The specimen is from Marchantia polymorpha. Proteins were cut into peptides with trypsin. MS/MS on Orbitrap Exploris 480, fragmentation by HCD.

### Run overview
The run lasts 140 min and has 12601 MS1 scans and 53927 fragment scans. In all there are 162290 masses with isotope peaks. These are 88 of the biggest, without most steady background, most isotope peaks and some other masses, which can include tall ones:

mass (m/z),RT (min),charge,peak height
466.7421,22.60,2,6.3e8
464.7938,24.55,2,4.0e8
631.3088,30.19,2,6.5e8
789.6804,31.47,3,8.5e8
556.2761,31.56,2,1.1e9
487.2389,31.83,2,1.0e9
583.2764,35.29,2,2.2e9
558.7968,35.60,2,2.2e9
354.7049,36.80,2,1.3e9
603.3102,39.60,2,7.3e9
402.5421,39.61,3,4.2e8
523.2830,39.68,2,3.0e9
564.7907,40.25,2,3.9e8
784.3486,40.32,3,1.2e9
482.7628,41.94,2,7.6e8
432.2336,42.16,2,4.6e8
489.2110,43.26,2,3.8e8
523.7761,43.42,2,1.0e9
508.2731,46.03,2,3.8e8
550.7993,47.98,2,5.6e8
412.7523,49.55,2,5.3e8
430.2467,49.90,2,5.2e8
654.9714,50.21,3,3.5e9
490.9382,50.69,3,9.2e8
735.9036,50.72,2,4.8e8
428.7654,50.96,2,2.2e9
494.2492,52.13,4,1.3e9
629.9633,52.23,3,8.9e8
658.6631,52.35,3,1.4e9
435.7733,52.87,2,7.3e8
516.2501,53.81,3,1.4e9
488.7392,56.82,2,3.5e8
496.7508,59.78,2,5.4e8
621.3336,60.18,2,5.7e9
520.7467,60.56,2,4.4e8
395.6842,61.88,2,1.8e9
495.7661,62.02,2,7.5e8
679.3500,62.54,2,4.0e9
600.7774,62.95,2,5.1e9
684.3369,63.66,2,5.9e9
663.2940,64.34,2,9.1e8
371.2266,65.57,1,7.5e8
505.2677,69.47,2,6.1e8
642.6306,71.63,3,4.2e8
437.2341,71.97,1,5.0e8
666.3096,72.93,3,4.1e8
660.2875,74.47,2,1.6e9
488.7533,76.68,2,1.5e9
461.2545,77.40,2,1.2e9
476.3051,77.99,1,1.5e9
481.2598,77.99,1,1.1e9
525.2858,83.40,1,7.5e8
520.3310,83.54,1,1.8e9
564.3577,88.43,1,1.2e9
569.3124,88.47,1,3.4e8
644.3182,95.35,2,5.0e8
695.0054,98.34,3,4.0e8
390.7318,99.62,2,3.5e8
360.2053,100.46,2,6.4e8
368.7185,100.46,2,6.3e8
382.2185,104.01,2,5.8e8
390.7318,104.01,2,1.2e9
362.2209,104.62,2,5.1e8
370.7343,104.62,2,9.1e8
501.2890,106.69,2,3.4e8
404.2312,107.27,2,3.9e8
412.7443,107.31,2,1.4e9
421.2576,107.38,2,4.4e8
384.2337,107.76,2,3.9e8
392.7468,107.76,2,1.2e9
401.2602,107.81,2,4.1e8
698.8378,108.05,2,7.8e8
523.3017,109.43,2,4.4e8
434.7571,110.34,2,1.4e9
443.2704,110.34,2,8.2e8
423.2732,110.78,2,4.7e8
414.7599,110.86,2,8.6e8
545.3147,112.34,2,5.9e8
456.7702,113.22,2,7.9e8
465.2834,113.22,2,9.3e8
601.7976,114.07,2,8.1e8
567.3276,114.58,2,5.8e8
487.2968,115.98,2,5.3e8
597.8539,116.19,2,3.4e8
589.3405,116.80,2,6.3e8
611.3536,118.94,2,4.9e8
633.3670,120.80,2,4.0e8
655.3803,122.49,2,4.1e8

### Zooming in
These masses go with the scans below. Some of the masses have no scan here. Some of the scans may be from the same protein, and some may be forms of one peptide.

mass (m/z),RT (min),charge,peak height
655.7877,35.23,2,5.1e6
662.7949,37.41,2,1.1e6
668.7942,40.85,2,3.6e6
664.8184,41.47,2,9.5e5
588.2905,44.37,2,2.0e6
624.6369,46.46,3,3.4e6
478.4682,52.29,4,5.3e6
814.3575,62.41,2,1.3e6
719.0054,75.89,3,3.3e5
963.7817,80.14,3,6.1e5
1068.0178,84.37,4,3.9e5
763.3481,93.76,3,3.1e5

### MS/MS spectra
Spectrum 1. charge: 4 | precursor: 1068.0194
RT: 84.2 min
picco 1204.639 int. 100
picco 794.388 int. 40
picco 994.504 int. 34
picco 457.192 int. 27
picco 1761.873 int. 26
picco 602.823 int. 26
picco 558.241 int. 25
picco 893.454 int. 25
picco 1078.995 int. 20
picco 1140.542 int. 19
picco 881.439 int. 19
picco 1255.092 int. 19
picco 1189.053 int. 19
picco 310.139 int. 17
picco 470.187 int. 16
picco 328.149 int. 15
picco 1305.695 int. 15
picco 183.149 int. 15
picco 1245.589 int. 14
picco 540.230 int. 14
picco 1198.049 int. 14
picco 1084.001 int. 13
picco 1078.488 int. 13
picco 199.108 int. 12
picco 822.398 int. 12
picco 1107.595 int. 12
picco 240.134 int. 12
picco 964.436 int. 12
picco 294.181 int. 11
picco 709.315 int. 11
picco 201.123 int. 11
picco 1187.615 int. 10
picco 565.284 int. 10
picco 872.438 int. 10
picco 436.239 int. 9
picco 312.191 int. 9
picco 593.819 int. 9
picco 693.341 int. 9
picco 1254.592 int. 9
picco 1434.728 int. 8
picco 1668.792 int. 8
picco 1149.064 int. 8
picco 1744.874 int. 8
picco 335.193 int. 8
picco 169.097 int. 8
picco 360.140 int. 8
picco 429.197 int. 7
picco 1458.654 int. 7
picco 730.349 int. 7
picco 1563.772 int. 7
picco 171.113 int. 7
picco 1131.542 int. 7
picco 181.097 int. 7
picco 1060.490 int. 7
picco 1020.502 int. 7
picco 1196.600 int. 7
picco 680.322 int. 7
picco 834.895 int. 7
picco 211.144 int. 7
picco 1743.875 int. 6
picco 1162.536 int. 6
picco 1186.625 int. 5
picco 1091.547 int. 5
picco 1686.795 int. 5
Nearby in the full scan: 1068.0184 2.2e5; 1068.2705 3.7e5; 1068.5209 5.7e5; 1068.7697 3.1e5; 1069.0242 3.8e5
Putative peptide: EVPSS(ph)PKPDKETTPLPENEPAAIPTEETPLTVTQETSTK, probability 55%; alternatively EVPS(ph)SPKPDKETTPLPENEPAAIPTEETPLTVTQETSTK, probability 15%; alternatively EVPSSPKPDKETT(ph)PLPENEPAAIPTEETPLTVTQETSTK, probability 10%
These differ only in where the modification sits.
Identified fragments under the best match:
* 169.097 = int. PA
* 171.113 = int. TP-CO
* 181.097 = int. TP-H2O
* 183.149 = int. PL-CO
* 199.108 = int. TP
* 201.123 = a2+
* 211.144 = int. PL
* 240.134 = int. PAA
* 294.181 = int. TPL-H2O
* 310.139 = int. PTE-H2O
* 312.191 = int. TPL
* 328.149 = int. PTE
* 335.193 = y3+
* 360.140 = int. TEE
* 429.197 = int. ETTP
* 436.239 = y4+
* 457.192 = int. PTEE
* 470.187 = int. PENE
* 558.241 = int. PTEET
* 565.284 = y5+
* 593.819 = y11-H2O++
* 602.823 = y11++
* 680.322 = int. PLPENE
* 693.341 = y6+
* 794.388 = y7+
* 834.895 = b15-H2O++
* 872.438 = y16-H2O++
* 881.439 = y16++
* 893.454 = y8+
* 994.504 = y9+
* 1078.488 = b19++
* 1078.995 = b19++ iso1
* 1107.595 = y10+
* 1149.064 = b22-H3PO4++
* 1162.536 = b21++
* 1186.625 = y11-H2O+
* 1187.615 = y11-NH3+
* 1189.053 = b22-H2O++
* 1198.049 = b22++
* 1204.639 = y11+
* 1245.589 = b23-H2O++
* 1254.592 = b23++
* 1255.092 = b23++ iso1
* 1305.695 = y12+
* 1434.728 = y13+
* 1458.654 = b13-H2O+
* 1563.772 = y14+
* 1668.792 = b15-H2O+
* 1686.795 = b15+
* 1743.875 = y16-H2O+
* 1744.874 = y16-H2O+ iso1
* 1761.873 = y16+

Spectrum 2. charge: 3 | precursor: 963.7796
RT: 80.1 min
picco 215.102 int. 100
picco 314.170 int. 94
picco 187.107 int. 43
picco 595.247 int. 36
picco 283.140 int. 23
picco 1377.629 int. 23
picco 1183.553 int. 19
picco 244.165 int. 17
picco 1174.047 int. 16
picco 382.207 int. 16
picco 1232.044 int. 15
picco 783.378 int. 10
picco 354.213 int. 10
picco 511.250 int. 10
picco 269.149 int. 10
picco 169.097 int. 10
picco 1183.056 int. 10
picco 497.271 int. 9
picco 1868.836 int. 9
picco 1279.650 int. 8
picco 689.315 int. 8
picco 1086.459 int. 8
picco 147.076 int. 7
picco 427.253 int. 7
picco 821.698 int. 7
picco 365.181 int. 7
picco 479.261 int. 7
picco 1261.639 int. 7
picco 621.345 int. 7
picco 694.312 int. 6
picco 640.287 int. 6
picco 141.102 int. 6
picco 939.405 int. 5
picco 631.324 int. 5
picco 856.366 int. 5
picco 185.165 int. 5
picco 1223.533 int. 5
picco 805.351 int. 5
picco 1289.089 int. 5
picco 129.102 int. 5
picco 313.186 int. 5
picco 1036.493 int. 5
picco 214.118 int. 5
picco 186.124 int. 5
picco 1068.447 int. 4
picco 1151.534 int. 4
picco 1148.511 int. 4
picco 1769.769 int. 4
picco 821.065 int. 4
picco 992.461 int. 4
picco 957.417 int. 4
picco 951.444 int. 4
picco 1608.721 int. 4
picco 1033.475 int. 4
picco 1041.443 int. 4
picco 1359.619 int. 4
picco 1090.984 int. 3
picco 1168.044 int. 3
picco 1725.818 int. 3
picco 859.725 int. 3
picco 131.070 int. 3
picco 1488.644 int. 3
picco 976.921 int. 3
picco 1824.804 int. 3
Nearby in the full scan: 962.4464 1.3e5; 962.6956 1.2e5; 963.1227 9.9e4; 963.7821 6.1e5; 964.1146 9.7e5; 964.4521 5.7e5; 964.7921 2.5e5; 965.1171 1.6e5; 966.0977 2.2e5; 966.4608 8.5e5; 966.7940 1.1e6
Putative peptide: DVVLPANVEESETEPEAEKEVPSS(ph)PK, probability 95%
Identified fragments:
* 129.102 = y1-H2O+
* 141.102 = int. PA-CO
* 169.097 = int. PA
* 186.124 = int. NV-CO
* 187.107 = a2+
* 214.118 = int. NV
* 215.102 = b2+
* 244.165 = y2+
* 283.140 = int. PAN
* 313.186 = y3-H3PO4+
* 314.170 = b3+
* 382.207 = int. PANV
* 427.253 = b4+
* 497.271 = y5-H3PO4+
* 511.250 = int. PANVE
* 595.247 = y5+
* 689.315 = y12++
* 694.312 = y6+
* 805.351 = y7-H2O+
* 951.444 = y8+
* 976.921 = y17++
* 992.461 = y18-H3PO4++
* 1041.443 = y18++
* 1090.984 = y19++
* 1151.534 = y10+
* 1183.056 = y22-H3PO4++
* 1183.553 = y22-H3PO4++ iso1
* 1223.533 = y22-NH3++
* 1232.044 = y22++
* 1279.650 = y12-H3PO4+
* 1359.619 = y12-H2O+
* 1377.629 = y12+
* 1488.644 = y13-H2O+
* 1725.818 = y16-H3PO4+

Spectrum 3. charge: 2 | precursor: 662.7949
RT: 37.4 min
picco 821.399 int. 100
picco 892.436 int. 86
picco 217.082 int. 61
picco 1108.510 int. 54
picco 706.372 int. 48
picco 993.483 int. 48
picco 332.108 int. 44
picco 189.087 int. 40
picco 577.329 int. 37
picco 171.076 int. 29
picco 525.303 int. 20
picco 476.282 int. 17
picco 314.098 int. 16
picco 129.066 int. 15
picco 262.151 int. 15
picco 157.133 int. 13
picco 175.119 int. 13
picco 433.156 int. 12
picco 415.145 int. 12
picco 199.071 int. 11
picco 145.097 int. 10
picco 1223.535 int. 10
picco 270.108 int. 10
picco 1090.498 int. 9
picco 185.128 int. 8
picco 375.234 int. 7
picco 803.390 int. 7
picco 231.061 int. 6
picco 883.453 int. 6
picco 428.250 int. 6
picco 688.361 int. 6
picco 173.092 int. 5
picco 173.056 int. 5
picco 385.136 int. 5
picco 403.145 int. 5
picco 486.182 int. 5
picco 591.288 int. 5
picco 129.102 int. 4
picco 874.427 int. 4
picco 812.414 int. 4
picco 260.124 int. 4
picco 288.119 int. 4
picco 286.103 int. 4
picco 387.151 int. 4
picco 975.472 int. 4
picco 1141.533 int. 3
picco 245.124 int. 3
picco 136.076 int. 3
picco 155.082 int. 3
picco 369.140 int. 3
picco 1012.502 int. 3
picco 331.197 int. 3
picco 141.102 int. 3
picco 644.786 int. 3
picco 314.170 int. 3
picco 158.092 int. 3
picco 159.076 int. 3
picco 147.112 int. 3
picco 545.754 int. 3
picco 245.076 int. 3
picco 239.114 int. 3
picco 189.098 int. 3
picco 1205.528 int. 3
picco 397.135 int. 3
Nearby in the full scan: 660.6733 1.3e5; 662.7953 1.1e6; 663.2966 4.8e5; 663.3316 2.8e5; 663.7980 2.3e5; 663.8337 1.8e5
Putative peptide: TDDTADETTLSR, probability 99%
Identified fragments:
* 145.097 = int. TA-CO
* 155.082 = int. TA-H2O
* 158.092 = y1-NH3+
* 173.092 = int. TA
* 175.119 = y1+
* 189.087 = a2+
* 199.071 = b2-H2O+
* 217.082 = b2+
* 231.061 = int. DD
* 245.076 = int. DE
* 245.124 = y2-NH3+
* 262.151 = y2+
* 270.108 = int. DTA-H2O
* 288.119 = int. DTA
* 314.098 = b3-H2O+
* 332.108 = b3+
* 375.234 = y3+
* 403.145 = int. DDTA
* 415.145 = b4-H2O+
* 433.156 = b4+
* 476.282 = y4+
* 486.182 = b5-H2O+
* 545.754 = y10-H2O++
* 577.329 = y5+
* 688.361 = y6-H2O+
* 706.372 = y6+
* 803.390 = y7-H2O+
* 821.399 = y7+
* 874.427 = y8-H2O+
* 892.436 = y8+
* 975.472 = y9-H2O+
* 993.483 = y9+
* 1090.498 = y10-H2O+
* 1108.510 = y10+
* 1205.528 = y11-H2O+
* 1223.535 = y11+

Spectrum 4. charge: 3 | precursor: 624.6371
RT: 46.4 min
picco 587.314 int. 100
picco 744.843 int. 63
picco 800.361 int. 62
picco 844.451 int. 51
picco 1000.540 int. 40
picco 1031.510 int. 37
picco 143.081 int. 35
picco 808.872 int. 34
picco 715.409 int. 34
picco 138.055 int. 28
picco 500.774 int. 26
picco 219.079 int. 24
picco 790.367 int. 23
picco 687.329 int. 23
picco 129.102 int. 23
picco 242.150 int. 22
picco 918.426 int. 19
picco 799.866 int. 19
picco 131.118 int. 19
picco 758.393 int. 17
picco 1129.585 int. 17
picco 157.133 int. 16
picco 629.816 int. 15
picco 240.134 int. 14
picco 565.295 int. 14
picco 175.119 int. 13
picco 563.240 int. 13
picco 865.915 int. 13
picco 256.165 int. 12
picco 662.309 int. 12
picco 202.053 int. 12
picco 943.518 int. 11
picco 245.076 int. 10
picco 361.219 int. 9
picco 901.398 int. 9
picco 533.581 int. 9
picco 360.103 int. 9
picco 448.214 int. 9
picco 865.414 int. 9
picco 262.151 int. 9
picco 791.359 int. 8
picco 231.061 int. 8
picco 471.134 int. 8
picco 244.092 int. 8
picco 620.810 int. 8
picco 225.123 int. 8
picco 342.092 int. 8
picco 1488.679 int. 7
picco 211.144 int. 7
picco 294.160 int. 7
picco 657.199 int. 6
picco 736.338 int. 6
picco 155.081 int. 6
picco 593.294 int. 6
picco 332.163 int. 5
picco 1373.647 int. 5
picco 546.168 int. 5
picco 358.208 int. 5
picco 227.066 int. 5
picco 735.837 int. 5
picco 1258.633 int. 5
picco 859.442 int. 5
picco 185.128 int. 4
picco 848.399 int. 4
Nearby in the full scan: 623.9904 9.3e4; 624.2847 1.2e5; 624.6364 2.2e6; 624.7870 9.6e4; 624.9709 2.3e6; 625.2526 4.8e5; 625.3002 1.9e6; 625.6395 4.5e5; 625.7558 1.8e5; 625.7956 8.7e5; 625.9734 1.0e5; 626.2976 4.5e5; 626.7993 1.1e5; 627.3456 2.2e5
Putative peptide: AALQDDEEGVEKPEVSR, probability 99%
Identified fragments:
* 143.081 = b2+
* 157.133 = int. AL-CO
* 175.119 = y1+
* 185.128 = int. AL
* 227.066 = int. DE-H2O
* 231.061 = int. DD
* 242.150 = int. LQ
* 244.092 = int. QD
* 245.076 = int. DE
* 256.165 = b3+
* 262.151 = y2+
* 294.160 = y5++
* 342.092 = int. DDE-H2O
* 358.208 = y6++
* 360.103 = int. DDE
* 361.219 = y3+
* 500.774 = y9++
* 565.295 = y10++
* 587.314 = y5+
* 620.810 = y11-H2O++
* 629.816 = y11++
* 687.329 = y12++
* 715.409 = y6+
* 735.837 = y13-H2O++
* 736.338 = y13-H2O++ iso1
* 744.843 = y13++
* 799.866 = y14-H2O++
* 800.361 = y14-NH3++
* 808.872 = y14++
* 844.451 = y7+
* 865.414 = y15++
* 865.915 = y15++ iso1
* 943.518 = y8+
* 1000.540 = y9+
* 1129.585 = y10+
* 1258.633 = y11+
* 1373.647 = y12+
* 1488.679 = y13+

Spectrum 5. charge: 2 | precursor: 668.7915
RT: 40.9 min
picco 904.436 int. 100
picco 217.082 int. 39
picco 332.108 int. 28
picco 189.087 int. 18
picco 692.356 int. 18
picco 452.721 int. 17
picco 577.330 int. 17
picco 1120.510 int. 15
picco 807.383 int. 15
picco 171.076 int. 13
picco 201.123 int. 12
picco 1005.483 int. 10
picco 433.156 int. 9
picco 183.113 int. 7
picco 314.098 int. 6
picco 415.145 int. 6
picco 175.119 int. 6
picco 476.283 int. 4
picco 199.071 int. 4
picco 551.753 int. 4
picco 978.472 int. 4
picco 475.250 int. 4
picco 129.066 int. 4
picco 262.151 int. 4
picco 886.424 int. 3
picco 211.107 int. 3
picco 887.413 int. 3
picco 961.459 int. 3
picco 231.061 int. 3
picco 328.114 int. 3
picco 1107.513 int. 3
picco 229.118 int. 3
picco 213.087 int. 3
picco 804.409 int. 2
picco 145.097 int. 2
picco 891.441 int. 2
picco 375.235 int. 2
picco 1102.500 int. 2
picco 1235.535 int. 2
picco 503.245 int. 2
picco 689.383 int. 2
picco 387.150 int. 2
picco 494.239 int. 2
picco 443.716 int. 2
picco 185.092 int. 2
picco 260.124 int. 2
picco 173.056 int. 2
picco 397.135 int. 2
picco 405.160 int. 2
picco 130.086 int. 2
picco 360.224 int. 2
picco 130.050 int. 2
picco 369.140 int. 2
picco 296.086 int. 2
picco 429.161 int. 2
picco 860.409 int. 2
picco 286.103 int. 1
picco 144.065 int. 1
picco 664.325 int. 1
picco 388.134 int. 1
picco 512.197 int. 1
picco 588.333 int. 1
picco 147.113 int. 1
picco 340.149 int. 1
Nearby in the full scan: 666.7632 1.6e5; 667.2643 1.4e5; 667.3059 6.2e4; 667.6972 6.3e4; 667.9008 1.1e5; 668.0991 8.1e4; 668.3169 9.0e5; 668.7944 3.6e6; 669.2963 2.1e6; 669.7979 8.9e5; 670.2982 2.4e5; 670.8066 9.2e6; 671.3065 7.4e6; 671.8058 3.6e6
Putative peptide: TDDTPDDTTLSR, probability 90%
Identified fragments:
* 175.119 = y1+
* 183.113 = int. LS-H2O
* 185.092 = int. PD-CO
* 189.087 = a2+
* 199.071 = b2-H2O+
* 201.123 = int. LS
* 213.087 = int. PD
* 217.082 = b2+
* 231.061 = int. DD
* 262.151 = y2+
* 314.098 = b3-H2O+
* 328.114 = int. PDD
* 332.108 = b3+
* 375.235 = y3+
* 405.160 = a4+
* 415.145 = b4-H2O+
* 429.161 = int. DDTP
* 433.156 = b4+
* 443.716 = y8-H2O++
* 452.721 = y8++
* 476.283 = y4+
* 494.239 = y9-H2O++
* 503.245 = y9++
* 512.197 = b5-H2O+
* 551.753 = y10-H2O++
* 577.330 = y5+
* 692.356 = y6+
* 807.383 = y7+
* 886.424 = y8-H2O+
* 887.413 = y8-NH3+
* 904.436 = y8+
* 1005.483 = y9+
* 1102.500 = y10-H2O+
* 1120.510 = y10+
* 1235.535 = y11+

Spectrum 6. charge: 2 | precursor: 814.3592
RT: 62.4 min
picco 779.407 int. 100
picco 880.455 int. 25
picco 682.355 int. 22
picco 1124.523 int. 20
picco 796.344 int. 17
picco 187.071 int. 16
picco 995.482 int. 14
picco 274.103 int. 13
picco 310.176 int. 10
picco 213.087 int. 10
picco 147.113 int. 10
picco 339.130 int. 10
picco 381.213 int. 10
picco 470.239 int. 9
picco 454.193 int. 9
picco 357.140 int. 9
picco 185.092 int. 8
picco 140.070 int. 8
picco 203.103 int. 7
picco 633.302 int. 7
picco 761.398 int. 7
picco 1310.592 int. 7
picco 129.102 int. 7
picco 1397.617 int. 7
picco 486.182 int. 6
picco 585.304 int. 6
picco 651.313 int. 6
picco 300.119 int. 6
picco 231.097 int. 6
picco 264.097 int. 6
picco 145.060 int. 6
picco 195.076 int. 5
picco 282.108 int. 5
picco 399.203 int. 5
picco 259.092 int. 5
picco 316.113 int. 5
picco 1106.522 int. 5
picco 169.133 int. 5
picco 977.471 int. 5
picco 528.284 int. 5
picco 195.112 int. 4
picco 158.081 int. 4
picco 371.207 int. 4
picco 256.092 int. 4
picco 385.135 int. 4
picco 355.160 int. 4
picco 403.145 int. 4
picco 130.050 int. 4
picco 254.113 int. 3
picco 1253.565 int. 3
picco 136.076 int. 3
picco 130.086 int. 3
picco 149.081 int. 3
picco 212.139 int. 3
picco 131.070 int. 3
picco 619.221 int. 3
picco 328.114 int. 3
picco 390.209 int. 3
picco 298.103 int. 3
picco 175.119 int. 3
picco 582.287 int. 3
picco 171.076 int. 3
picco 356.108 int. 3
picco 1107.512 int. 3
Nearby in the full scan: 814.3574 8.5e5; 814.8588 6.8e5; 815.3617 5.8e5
Putative peptide: ETSGEEDTPPGFAYK, probability 99%
Identified fragments:
* 129.102 = y1-H2O+
* 130.086 = y1-NH3+
* 136.076 = imm(Y)
* 145.060 = int. SG
* 147.113 = y1+
* 187.071 = int. GE
* 195.112 = int. PP
* 203.103 = a2+
* 213.087 = b2-H2O+
* 231.097 = b2+
* 256.092 = int. SGE-H2O
* 259.092 = int. EE
* 274.103 = int. SGE
* 298.103 = int. GEE-H2O
* 300.119 = b3-H2O+
* 310.176 = y2+
* 316.113 = int. GEE
* 357.140 = b4-H2O+
* 381.213 = y3+
* 390.209 = y7++
* 399.203 = int. PPGF
* 403.145 = int. SGEE
* 470.239 = int. PPGFA
* 486.182 = b5-H2O+
* 528.284 = y4+
* 585.304 = y5+
* 633.302 = int. PPGFAY
* 682.355 = y6+
* 779.407 = y7+
* 880.455 = y8+
* 977.471 = y9-H2O+
* 995.482 = y9+
* 1106.522 = y10-H2O+
* 1124.523 = y10+
* 1253.565 = y11+
* 1310.592 = y12+
* 1397.617 = y13+

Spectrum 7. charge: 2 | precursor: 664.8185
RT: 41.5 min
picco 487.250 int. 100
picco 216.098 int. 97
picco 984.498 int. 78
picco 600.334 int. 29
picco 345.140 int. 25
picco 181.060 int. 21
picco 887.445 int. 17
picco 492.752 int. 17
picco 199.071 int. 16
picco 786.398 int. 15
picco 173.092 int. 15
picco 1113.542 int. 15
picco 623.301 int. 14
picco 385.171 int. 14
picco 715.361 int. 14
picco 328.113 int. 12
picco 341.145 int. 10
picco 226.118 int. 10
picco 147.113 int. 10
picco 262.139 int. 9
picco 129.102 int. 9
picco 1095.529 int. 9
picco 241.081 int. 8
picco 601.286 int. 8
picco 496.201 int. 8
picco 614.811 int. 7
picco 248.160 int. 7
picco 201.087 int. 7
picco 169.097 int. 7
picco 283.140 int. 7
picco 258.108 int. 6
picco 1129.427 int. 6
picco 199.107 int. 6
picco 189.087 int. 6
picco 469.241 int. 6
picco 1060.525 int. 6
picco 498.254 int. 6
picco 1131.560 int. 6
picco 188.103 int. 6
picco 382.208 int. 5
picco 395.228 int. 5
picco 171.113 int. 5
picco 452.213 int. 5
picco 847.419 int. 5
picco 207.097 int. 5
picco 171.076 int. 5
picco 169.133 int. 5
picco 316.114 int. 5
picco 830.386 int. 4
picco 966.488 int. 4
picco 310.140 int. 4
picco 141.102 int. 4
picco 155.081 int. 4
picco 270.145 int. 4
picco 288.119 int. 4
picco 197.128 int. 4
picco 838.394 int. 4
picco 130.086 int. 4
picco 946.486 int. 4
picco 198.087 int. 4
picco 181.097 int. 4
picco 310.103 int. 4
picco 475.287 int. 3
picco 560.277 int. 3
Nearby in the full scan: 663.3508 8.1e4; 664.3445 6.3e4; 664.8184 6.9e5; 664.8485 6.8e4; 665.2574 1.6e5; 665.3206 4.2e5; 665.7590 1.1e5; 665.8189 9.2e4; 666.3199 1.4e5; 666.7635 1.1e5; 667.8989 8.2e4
Putative peptide: SQEPTADLPQDK, probability 99%
Identified fragments:
* 129.102 = y1-H2O+
* 130.086 = y1-NH3+
* 147.113 = y1+
* 155.081 = int. TA-H2O
* 171.113 = int. PT-CO
* 173.092 = int. TA
* 181.097 = int. PT-H2O
* 188.103 = a2+
* 198.087 = b2-H2O+
* 199.071 = b2-NH3+
* 199.107 = int. PT
* 216.098 = b2+
* 226.118 = int. PQ
* 258.108 = int. QE
* 262.139 = y2+
* 270.145 = int. PTA
* 288.119 = int. TAD
* 328.113 = b3-NH3+
* 341.145 = int. PQD
* 345.140 = b3+
* 385.171 = int. PTAD
* 469.241 = y4-H2O+
* 487.250 = y4+
* 492.752 = y9++
* 498.254 = int. PTADL
* 600.334 = y5+
* 715.361 = y6+
* 786.398 = y7+
* 887.445 = y8+
* 966.488 = y9-H2O+
* 984.498 = y9+
* 1095.529 = y10-H2O+
* 1113.542 = y10+

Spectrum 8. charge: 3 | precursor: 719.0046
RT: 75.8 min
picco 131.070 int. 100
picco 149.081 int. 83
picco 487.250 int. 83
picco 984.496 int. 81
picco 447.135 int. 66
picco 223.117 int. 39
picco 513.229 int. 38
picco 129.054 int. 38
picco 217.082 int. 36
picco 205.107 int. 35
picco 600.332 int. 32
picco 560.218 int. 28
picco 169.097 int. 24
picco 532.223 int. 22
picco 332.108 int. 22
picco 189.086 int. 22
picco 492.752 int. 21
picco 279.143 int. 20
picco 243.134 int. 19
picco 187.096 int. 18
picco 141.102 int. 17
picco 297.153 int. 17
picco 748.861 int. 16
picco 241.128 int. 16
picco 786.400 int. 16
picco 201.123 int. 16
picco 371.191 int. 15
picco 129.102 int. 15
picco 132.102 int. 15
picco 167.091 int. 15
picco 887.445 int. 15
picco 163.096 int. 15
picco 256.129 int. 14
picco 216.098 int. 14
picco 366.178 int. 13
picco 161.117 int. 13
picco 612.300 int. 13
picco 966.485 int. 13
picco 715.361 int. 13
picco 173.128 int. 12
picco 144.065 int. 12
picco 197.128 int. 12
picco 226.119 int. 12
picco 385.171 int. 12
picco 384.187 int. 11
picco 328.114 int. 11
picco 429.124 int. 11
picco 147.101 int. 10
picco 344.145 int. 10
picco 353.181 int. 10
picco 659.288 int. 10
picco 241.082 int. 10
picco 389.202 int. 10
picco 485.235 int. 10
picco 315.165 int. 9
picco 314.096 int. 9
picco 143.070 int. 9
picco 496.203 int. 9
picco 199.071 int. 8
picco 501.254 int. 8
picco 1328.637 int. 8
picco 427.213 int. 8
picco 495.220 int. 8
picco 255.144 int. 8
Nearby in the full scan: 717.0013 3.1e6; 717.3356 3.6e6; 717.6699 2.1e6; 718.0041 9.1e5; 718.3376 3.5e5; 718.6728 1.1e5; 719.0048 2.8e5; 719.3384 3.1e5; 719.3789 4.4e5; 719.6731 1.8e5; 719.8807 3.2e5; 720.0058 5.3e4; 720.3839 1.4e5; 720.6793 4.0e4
Against scan 7, the neutral mass is about 826.37 Da heavier. Shared peaks include scan 7's y4+, y5+, y6+, y7+, y8+, y9+ and y9++.
Putative peptide: DTDDIVPASQEPTADLPQDK, probability 99%
Identified fragments:
* 129.102 = y1-H2O+
* 189.086 = a2+
* 199.071 = b2-H2O+
* 217.082 = b2+
* 256.129 = int. PAS
* 314.096 = b3-H2O+
* 332.108 = b3+
* 344.145 = int. DDI
* 384.187 = int. PASQ
* 385.171 = int. PTAD
* 429.124 = b4-H2O+
* 447.135 = b4+
* 487.250 = y4+
* 492.752 = y9++
* 513.229 = int. PASQE
* 532.223 = a5+
* 560.218 = b5+
* 600.332 = y5+
* 612.300 = y11-H2O++
* 659.288 = b6+
* 715.361 = y6+
* 748.861 = y14++
* 786.400 = y7+
* 887.445 = y8+
* 966.485 = y9-H2O+
* 984.496 = y9+
* 1328.637 = y12+

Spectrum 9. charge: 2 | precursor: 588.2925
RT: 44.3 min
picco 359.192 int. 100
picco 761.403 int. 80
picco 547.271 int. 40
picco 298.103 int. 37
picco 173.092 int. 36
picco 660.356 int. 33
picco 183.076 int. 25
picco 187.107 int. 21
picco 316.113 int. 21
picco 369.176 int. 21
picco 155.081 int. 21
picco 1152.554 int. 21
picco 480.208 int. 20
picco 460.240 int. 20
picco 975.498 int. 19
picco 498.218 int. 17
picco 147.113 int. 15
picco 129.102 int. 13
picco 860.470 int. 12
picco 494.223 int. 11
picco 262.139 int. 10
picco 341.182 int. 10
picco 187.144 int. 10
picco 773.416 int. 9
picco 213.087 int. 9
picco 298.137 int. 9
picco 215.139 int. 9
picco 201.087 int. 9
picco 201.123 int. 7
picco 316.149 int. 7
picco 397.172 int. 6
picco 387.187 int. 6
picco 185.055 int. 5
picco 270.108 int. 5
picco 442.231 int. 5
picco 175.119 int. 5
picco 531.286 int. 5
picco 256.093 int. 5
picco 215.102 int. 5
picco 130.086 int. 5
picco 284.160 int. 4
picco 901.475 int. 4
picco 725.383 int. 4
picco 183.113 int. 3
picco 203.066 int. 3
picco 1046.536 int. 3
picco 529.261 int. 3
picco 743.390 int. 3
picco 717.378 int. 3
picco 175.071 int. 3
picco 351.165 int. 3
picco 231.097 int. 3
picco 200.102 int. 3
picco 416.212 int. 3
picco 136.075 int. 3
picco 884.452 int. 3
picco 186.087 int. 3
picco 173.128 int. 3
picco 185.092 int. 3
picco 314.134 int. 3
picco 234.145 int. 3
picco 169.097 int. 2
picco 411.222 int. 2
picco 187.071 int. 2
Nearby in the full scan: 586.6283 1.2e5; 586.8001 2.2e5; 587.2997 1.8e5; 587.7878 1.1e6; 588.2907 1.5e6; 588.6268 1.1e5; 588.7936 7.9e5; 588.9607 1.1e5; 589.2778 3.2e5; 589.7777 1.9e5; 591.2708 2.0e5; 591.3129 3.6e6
Putative peptide: EADVTISTPDK, probability 99%
Identified fragments:
* 129.102 = y1-H2O+
* 130.086 = y1-NH3+
* 147.113 = y1+
* 173.092 = a2+
* 173.128 = int. VT-CO
* 183.076 = b2-H2O+
* 183.113 = int. VT-H2O
* 185.092 = int. PD-CO
* 187.071 = int. AD
* 187.107 = int. DV-CO
* 187.144 = int. TI-CO
* 201.087 = b2+
* 201.123 = int. VT
* 213.087 = int. PD
* 215.102 = int. DV
* 215.139 = int. TI
* 262.139 = y2+
* 298.103 = b3-H2O+
* 298.137 = int. DVT-H2O
* 314.134 = int. TPD
* 316.113 = b3+
* 316.149 = int. DVT
* 341.182 = y3-H2O+
* 359.192 = y3+
* 387.187 = int. ADVT
* 397.172 = b4-H2O+
* 442.231 = y4-H2O+
* 460.240 = y4+
* 498.218 = b5-H2O+
* 529.261 = y5-H2O+
* 547.271 = y5+
* 660.356 = y6+
* 743.390 = y7-H2O+
* 761.403 = y7+
* 860.470 = y8+
* 975.498 = y9+
* 1046.536 = y10+

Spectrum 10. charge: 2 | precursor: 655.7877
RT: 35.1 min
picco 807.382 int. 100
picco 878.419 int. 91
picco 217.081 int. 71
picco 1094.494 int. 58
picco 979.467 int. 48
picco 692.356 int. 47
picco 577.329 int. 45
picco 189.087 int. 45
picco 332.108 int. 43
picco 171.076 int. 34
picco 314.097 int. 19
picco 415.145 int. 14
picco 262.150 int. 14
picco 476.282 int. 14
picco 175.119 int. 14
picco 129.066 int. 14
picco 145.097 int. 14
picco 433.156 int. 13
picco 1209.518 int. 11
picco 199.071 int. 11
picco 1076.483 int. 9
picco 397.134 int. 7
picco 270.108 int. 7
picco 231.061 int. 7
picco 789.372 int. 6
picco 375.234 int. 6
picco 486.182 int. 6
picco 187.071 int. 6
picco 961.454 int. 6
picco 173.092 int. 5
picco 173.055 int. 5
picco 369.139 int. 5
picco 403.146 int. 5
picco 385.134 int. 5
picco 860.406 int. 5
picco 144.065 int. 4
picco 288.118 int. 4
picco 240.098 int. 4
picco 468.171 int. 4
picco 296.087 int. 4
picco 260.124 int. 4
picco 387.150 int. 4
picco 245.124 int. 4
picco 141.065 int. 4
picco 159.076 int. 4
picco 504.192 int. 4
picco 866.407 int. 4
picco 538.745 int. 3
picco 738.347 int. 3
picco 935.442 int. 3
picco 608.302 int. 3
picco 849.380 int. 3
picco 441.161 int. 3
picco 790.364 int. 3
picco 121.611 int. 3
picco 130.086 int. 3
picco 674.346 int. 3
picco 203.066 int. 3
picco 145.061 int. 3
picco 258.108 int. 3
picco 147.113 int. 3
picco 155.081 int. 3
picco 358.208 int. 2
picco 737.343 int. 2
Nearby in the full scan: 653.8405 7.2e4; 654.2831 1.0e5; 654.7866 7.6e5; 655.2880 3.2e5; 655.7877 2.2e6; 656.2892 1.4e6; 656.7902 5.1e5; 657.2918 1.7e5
Putative peptide: TDDTADDTTLSR, probability 99%
Identified fragments:
* 145.097 = int. TA-CO
* 155.081 = int. TA-H2O
* 159.076 = int. AD-CO
* 173.092 = int. TA
* 175.119 = y1+
* 187.071 = int. AD
* 189.087 = a2+
* 199.071 = b2-H2O+
* 203.066 = int. DD-CO
* 217.081 = b2+
* 231.061 = int. DD
* 245.124 = y2-NH3+
* 262.150 = y2+
* 270.108 = int. DTA-H2O
* 288.118 = int. DTA
* 314.097 = b3-H2O+
* 332.108 = b3+
* 358.208 = y3-NH3+
* 375.234 = y3+
* 403.146 = int. DDTA
* 415.145 = b4-H2O+
* 433.156 = b4+
* 476.282 = y4+
* 486.182 = b5-H2O+
* 504.192 = b5+
* 538.745 = y10-H2O++
* 577.329 = y5+
* 674.346 = y6-H2O+
* 692.356 = y6+
* 789.372 = y7-H2O+
* 790.364 = y7-NH3+
* 807.382 = y7+
* 860.406 = y8-H2O+
* 878.419 = y8+
* 961.454 = y9-H2O+
* 979.467 = y9+
* 1076.483 = y10-H2O+
* 1094.494 = y10+
* 1209.518 = y11+

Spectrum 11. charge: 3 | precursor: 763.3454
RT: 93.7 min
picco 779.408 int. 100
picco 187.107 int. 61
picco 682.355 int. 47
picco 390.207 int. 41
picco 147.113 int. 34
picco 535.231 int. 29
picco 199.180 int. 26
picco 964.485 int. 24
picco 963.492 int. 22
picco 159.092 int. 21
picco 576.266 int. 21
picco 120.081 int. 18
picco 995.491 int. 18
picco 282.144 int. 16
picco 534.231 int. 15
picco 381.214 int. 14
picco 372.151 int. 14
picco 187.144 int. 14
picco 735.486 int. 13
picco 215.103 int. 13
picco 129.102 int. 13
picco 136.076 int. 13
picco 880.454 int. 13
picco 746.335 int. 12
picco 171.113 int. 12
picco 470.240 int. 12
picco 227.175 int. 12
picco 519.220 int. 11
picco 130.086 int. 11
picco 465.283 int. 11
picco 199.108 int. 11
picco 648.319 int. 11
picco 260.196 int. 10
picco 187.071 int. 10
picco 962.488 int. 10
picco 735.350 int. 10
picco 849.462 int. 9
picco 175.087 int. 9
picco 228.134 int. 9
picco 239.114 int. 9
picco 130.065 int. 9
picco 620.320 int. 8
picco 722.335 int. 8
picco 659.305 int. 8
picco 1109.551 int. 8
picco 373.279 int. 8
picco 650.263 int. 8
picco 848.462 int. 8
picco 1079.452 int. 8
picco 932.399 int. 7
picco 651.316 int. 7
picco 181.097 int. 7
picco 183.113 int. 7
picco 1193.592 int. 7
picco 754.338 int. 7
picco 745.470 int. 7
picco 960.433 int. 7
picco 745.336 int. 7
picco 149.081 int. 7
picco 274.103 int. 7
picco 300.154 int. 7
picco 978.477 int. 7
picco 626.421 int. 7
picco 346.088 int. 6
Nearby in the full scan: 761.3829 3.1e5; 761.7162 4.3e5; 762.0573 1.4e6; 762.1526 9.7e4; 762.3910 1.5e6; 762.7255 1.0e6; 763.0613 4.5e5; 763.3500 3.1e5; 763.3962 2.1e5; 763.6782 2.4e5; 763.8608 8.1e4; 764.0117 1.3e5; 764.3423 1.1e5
Against scan 6, this peptide measures about 660.31 Da heavier. Shared peaks include scan 6's y1+, y3+, y6+, y7+, y7++, y8+ and y9+.
Putative peptide: DVPTTFETSGEEDTPPGFAYK, probability 90%
Identified fragments:
* 120.081 = imm(F)
* 129.102 = y1-H2O+
* 130.086 = y1-NH3+
* 136.076 = imm(Y)
* 147.113 = y1+
* 171.113 = int. PT-CO
* 181.097 = int. PT-H2O
* 187.071 = int. GE
* 187.107 = a2+
* 199.108 = int. PT
* 215.103 = b2+
* 274.103 = int. SGE
* 282.144 = int. PTT-H2O
* 300.154 = int. PTT
* 381.214 = y3+
* 390.207 = y7++
* 470.240 = int. PPGFA
* 576.266 = int. PTTFE
* 682.355 = y6+
* 779.408 = y7+
* 880.454 = y8+
* 960.433 = b9-H2O+
* 995.491 = y9+

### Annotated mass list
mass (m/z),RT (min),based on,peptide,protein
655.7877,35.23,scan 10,TDDTADDTTLSR,Uncharacterized protein (A0A2R6WKH0)
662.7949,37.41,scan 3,TDDTADETTLSR,Uncharacterized protein (A0A2R6WKH0)
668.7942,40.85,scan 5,TDDTPDDTTLSR,Uncharacterized protein (A0A2R6WKH0)
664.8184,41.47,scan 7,SQEPTADLPQDK,Uncharacterized protein (A0A2R6WKH0)
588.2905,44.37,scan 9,EADVTISTPDK,Uncharacterized protein (A0A2R6WKH0)
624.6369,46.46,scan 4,AALQDDEEGVEKPEVSR,Uncharacterized protein (A0A2R6WKH0)
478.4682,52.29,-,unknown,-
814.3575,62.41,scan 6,ETSGEEDTPPGFAYK,Uncharacterized protein (A0A2R6WKH0)
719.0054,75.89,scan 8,DTDDIVPASQEPTADLPQDK,Uncharacterized protein (A0A2R6WKH0)
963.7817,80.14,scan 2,DVVLPANVEESETEPEAEKEVPSS(ph)PK,Uncharacterized protein (A0A2R6WKH0)
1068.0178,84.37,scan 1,EVPSS(ph)PKPDKETTPLPENEPAAIPTEETPLTVTQETSTK (site uncertain),Uncharacterized protein (A0A2R6WKH0)
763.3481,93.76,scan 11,DVPTTFETSGEEDTPPGFAYK,Uncharacterized protein (A0A2R6WKH0)

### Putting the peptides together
- Scans 1, 2, 3, 4, 5, 6, 7, 8, 9, 10 and 11: 11 peptides of Uncharacterized protein (MARPO_0081s0068, A0A2R6WKH0). These scans cover residues 569-589, 709-725, 768-787, 821-832, 852-890, 978-1015, 1235-1245 and 1364-1375 of its 9934 residues.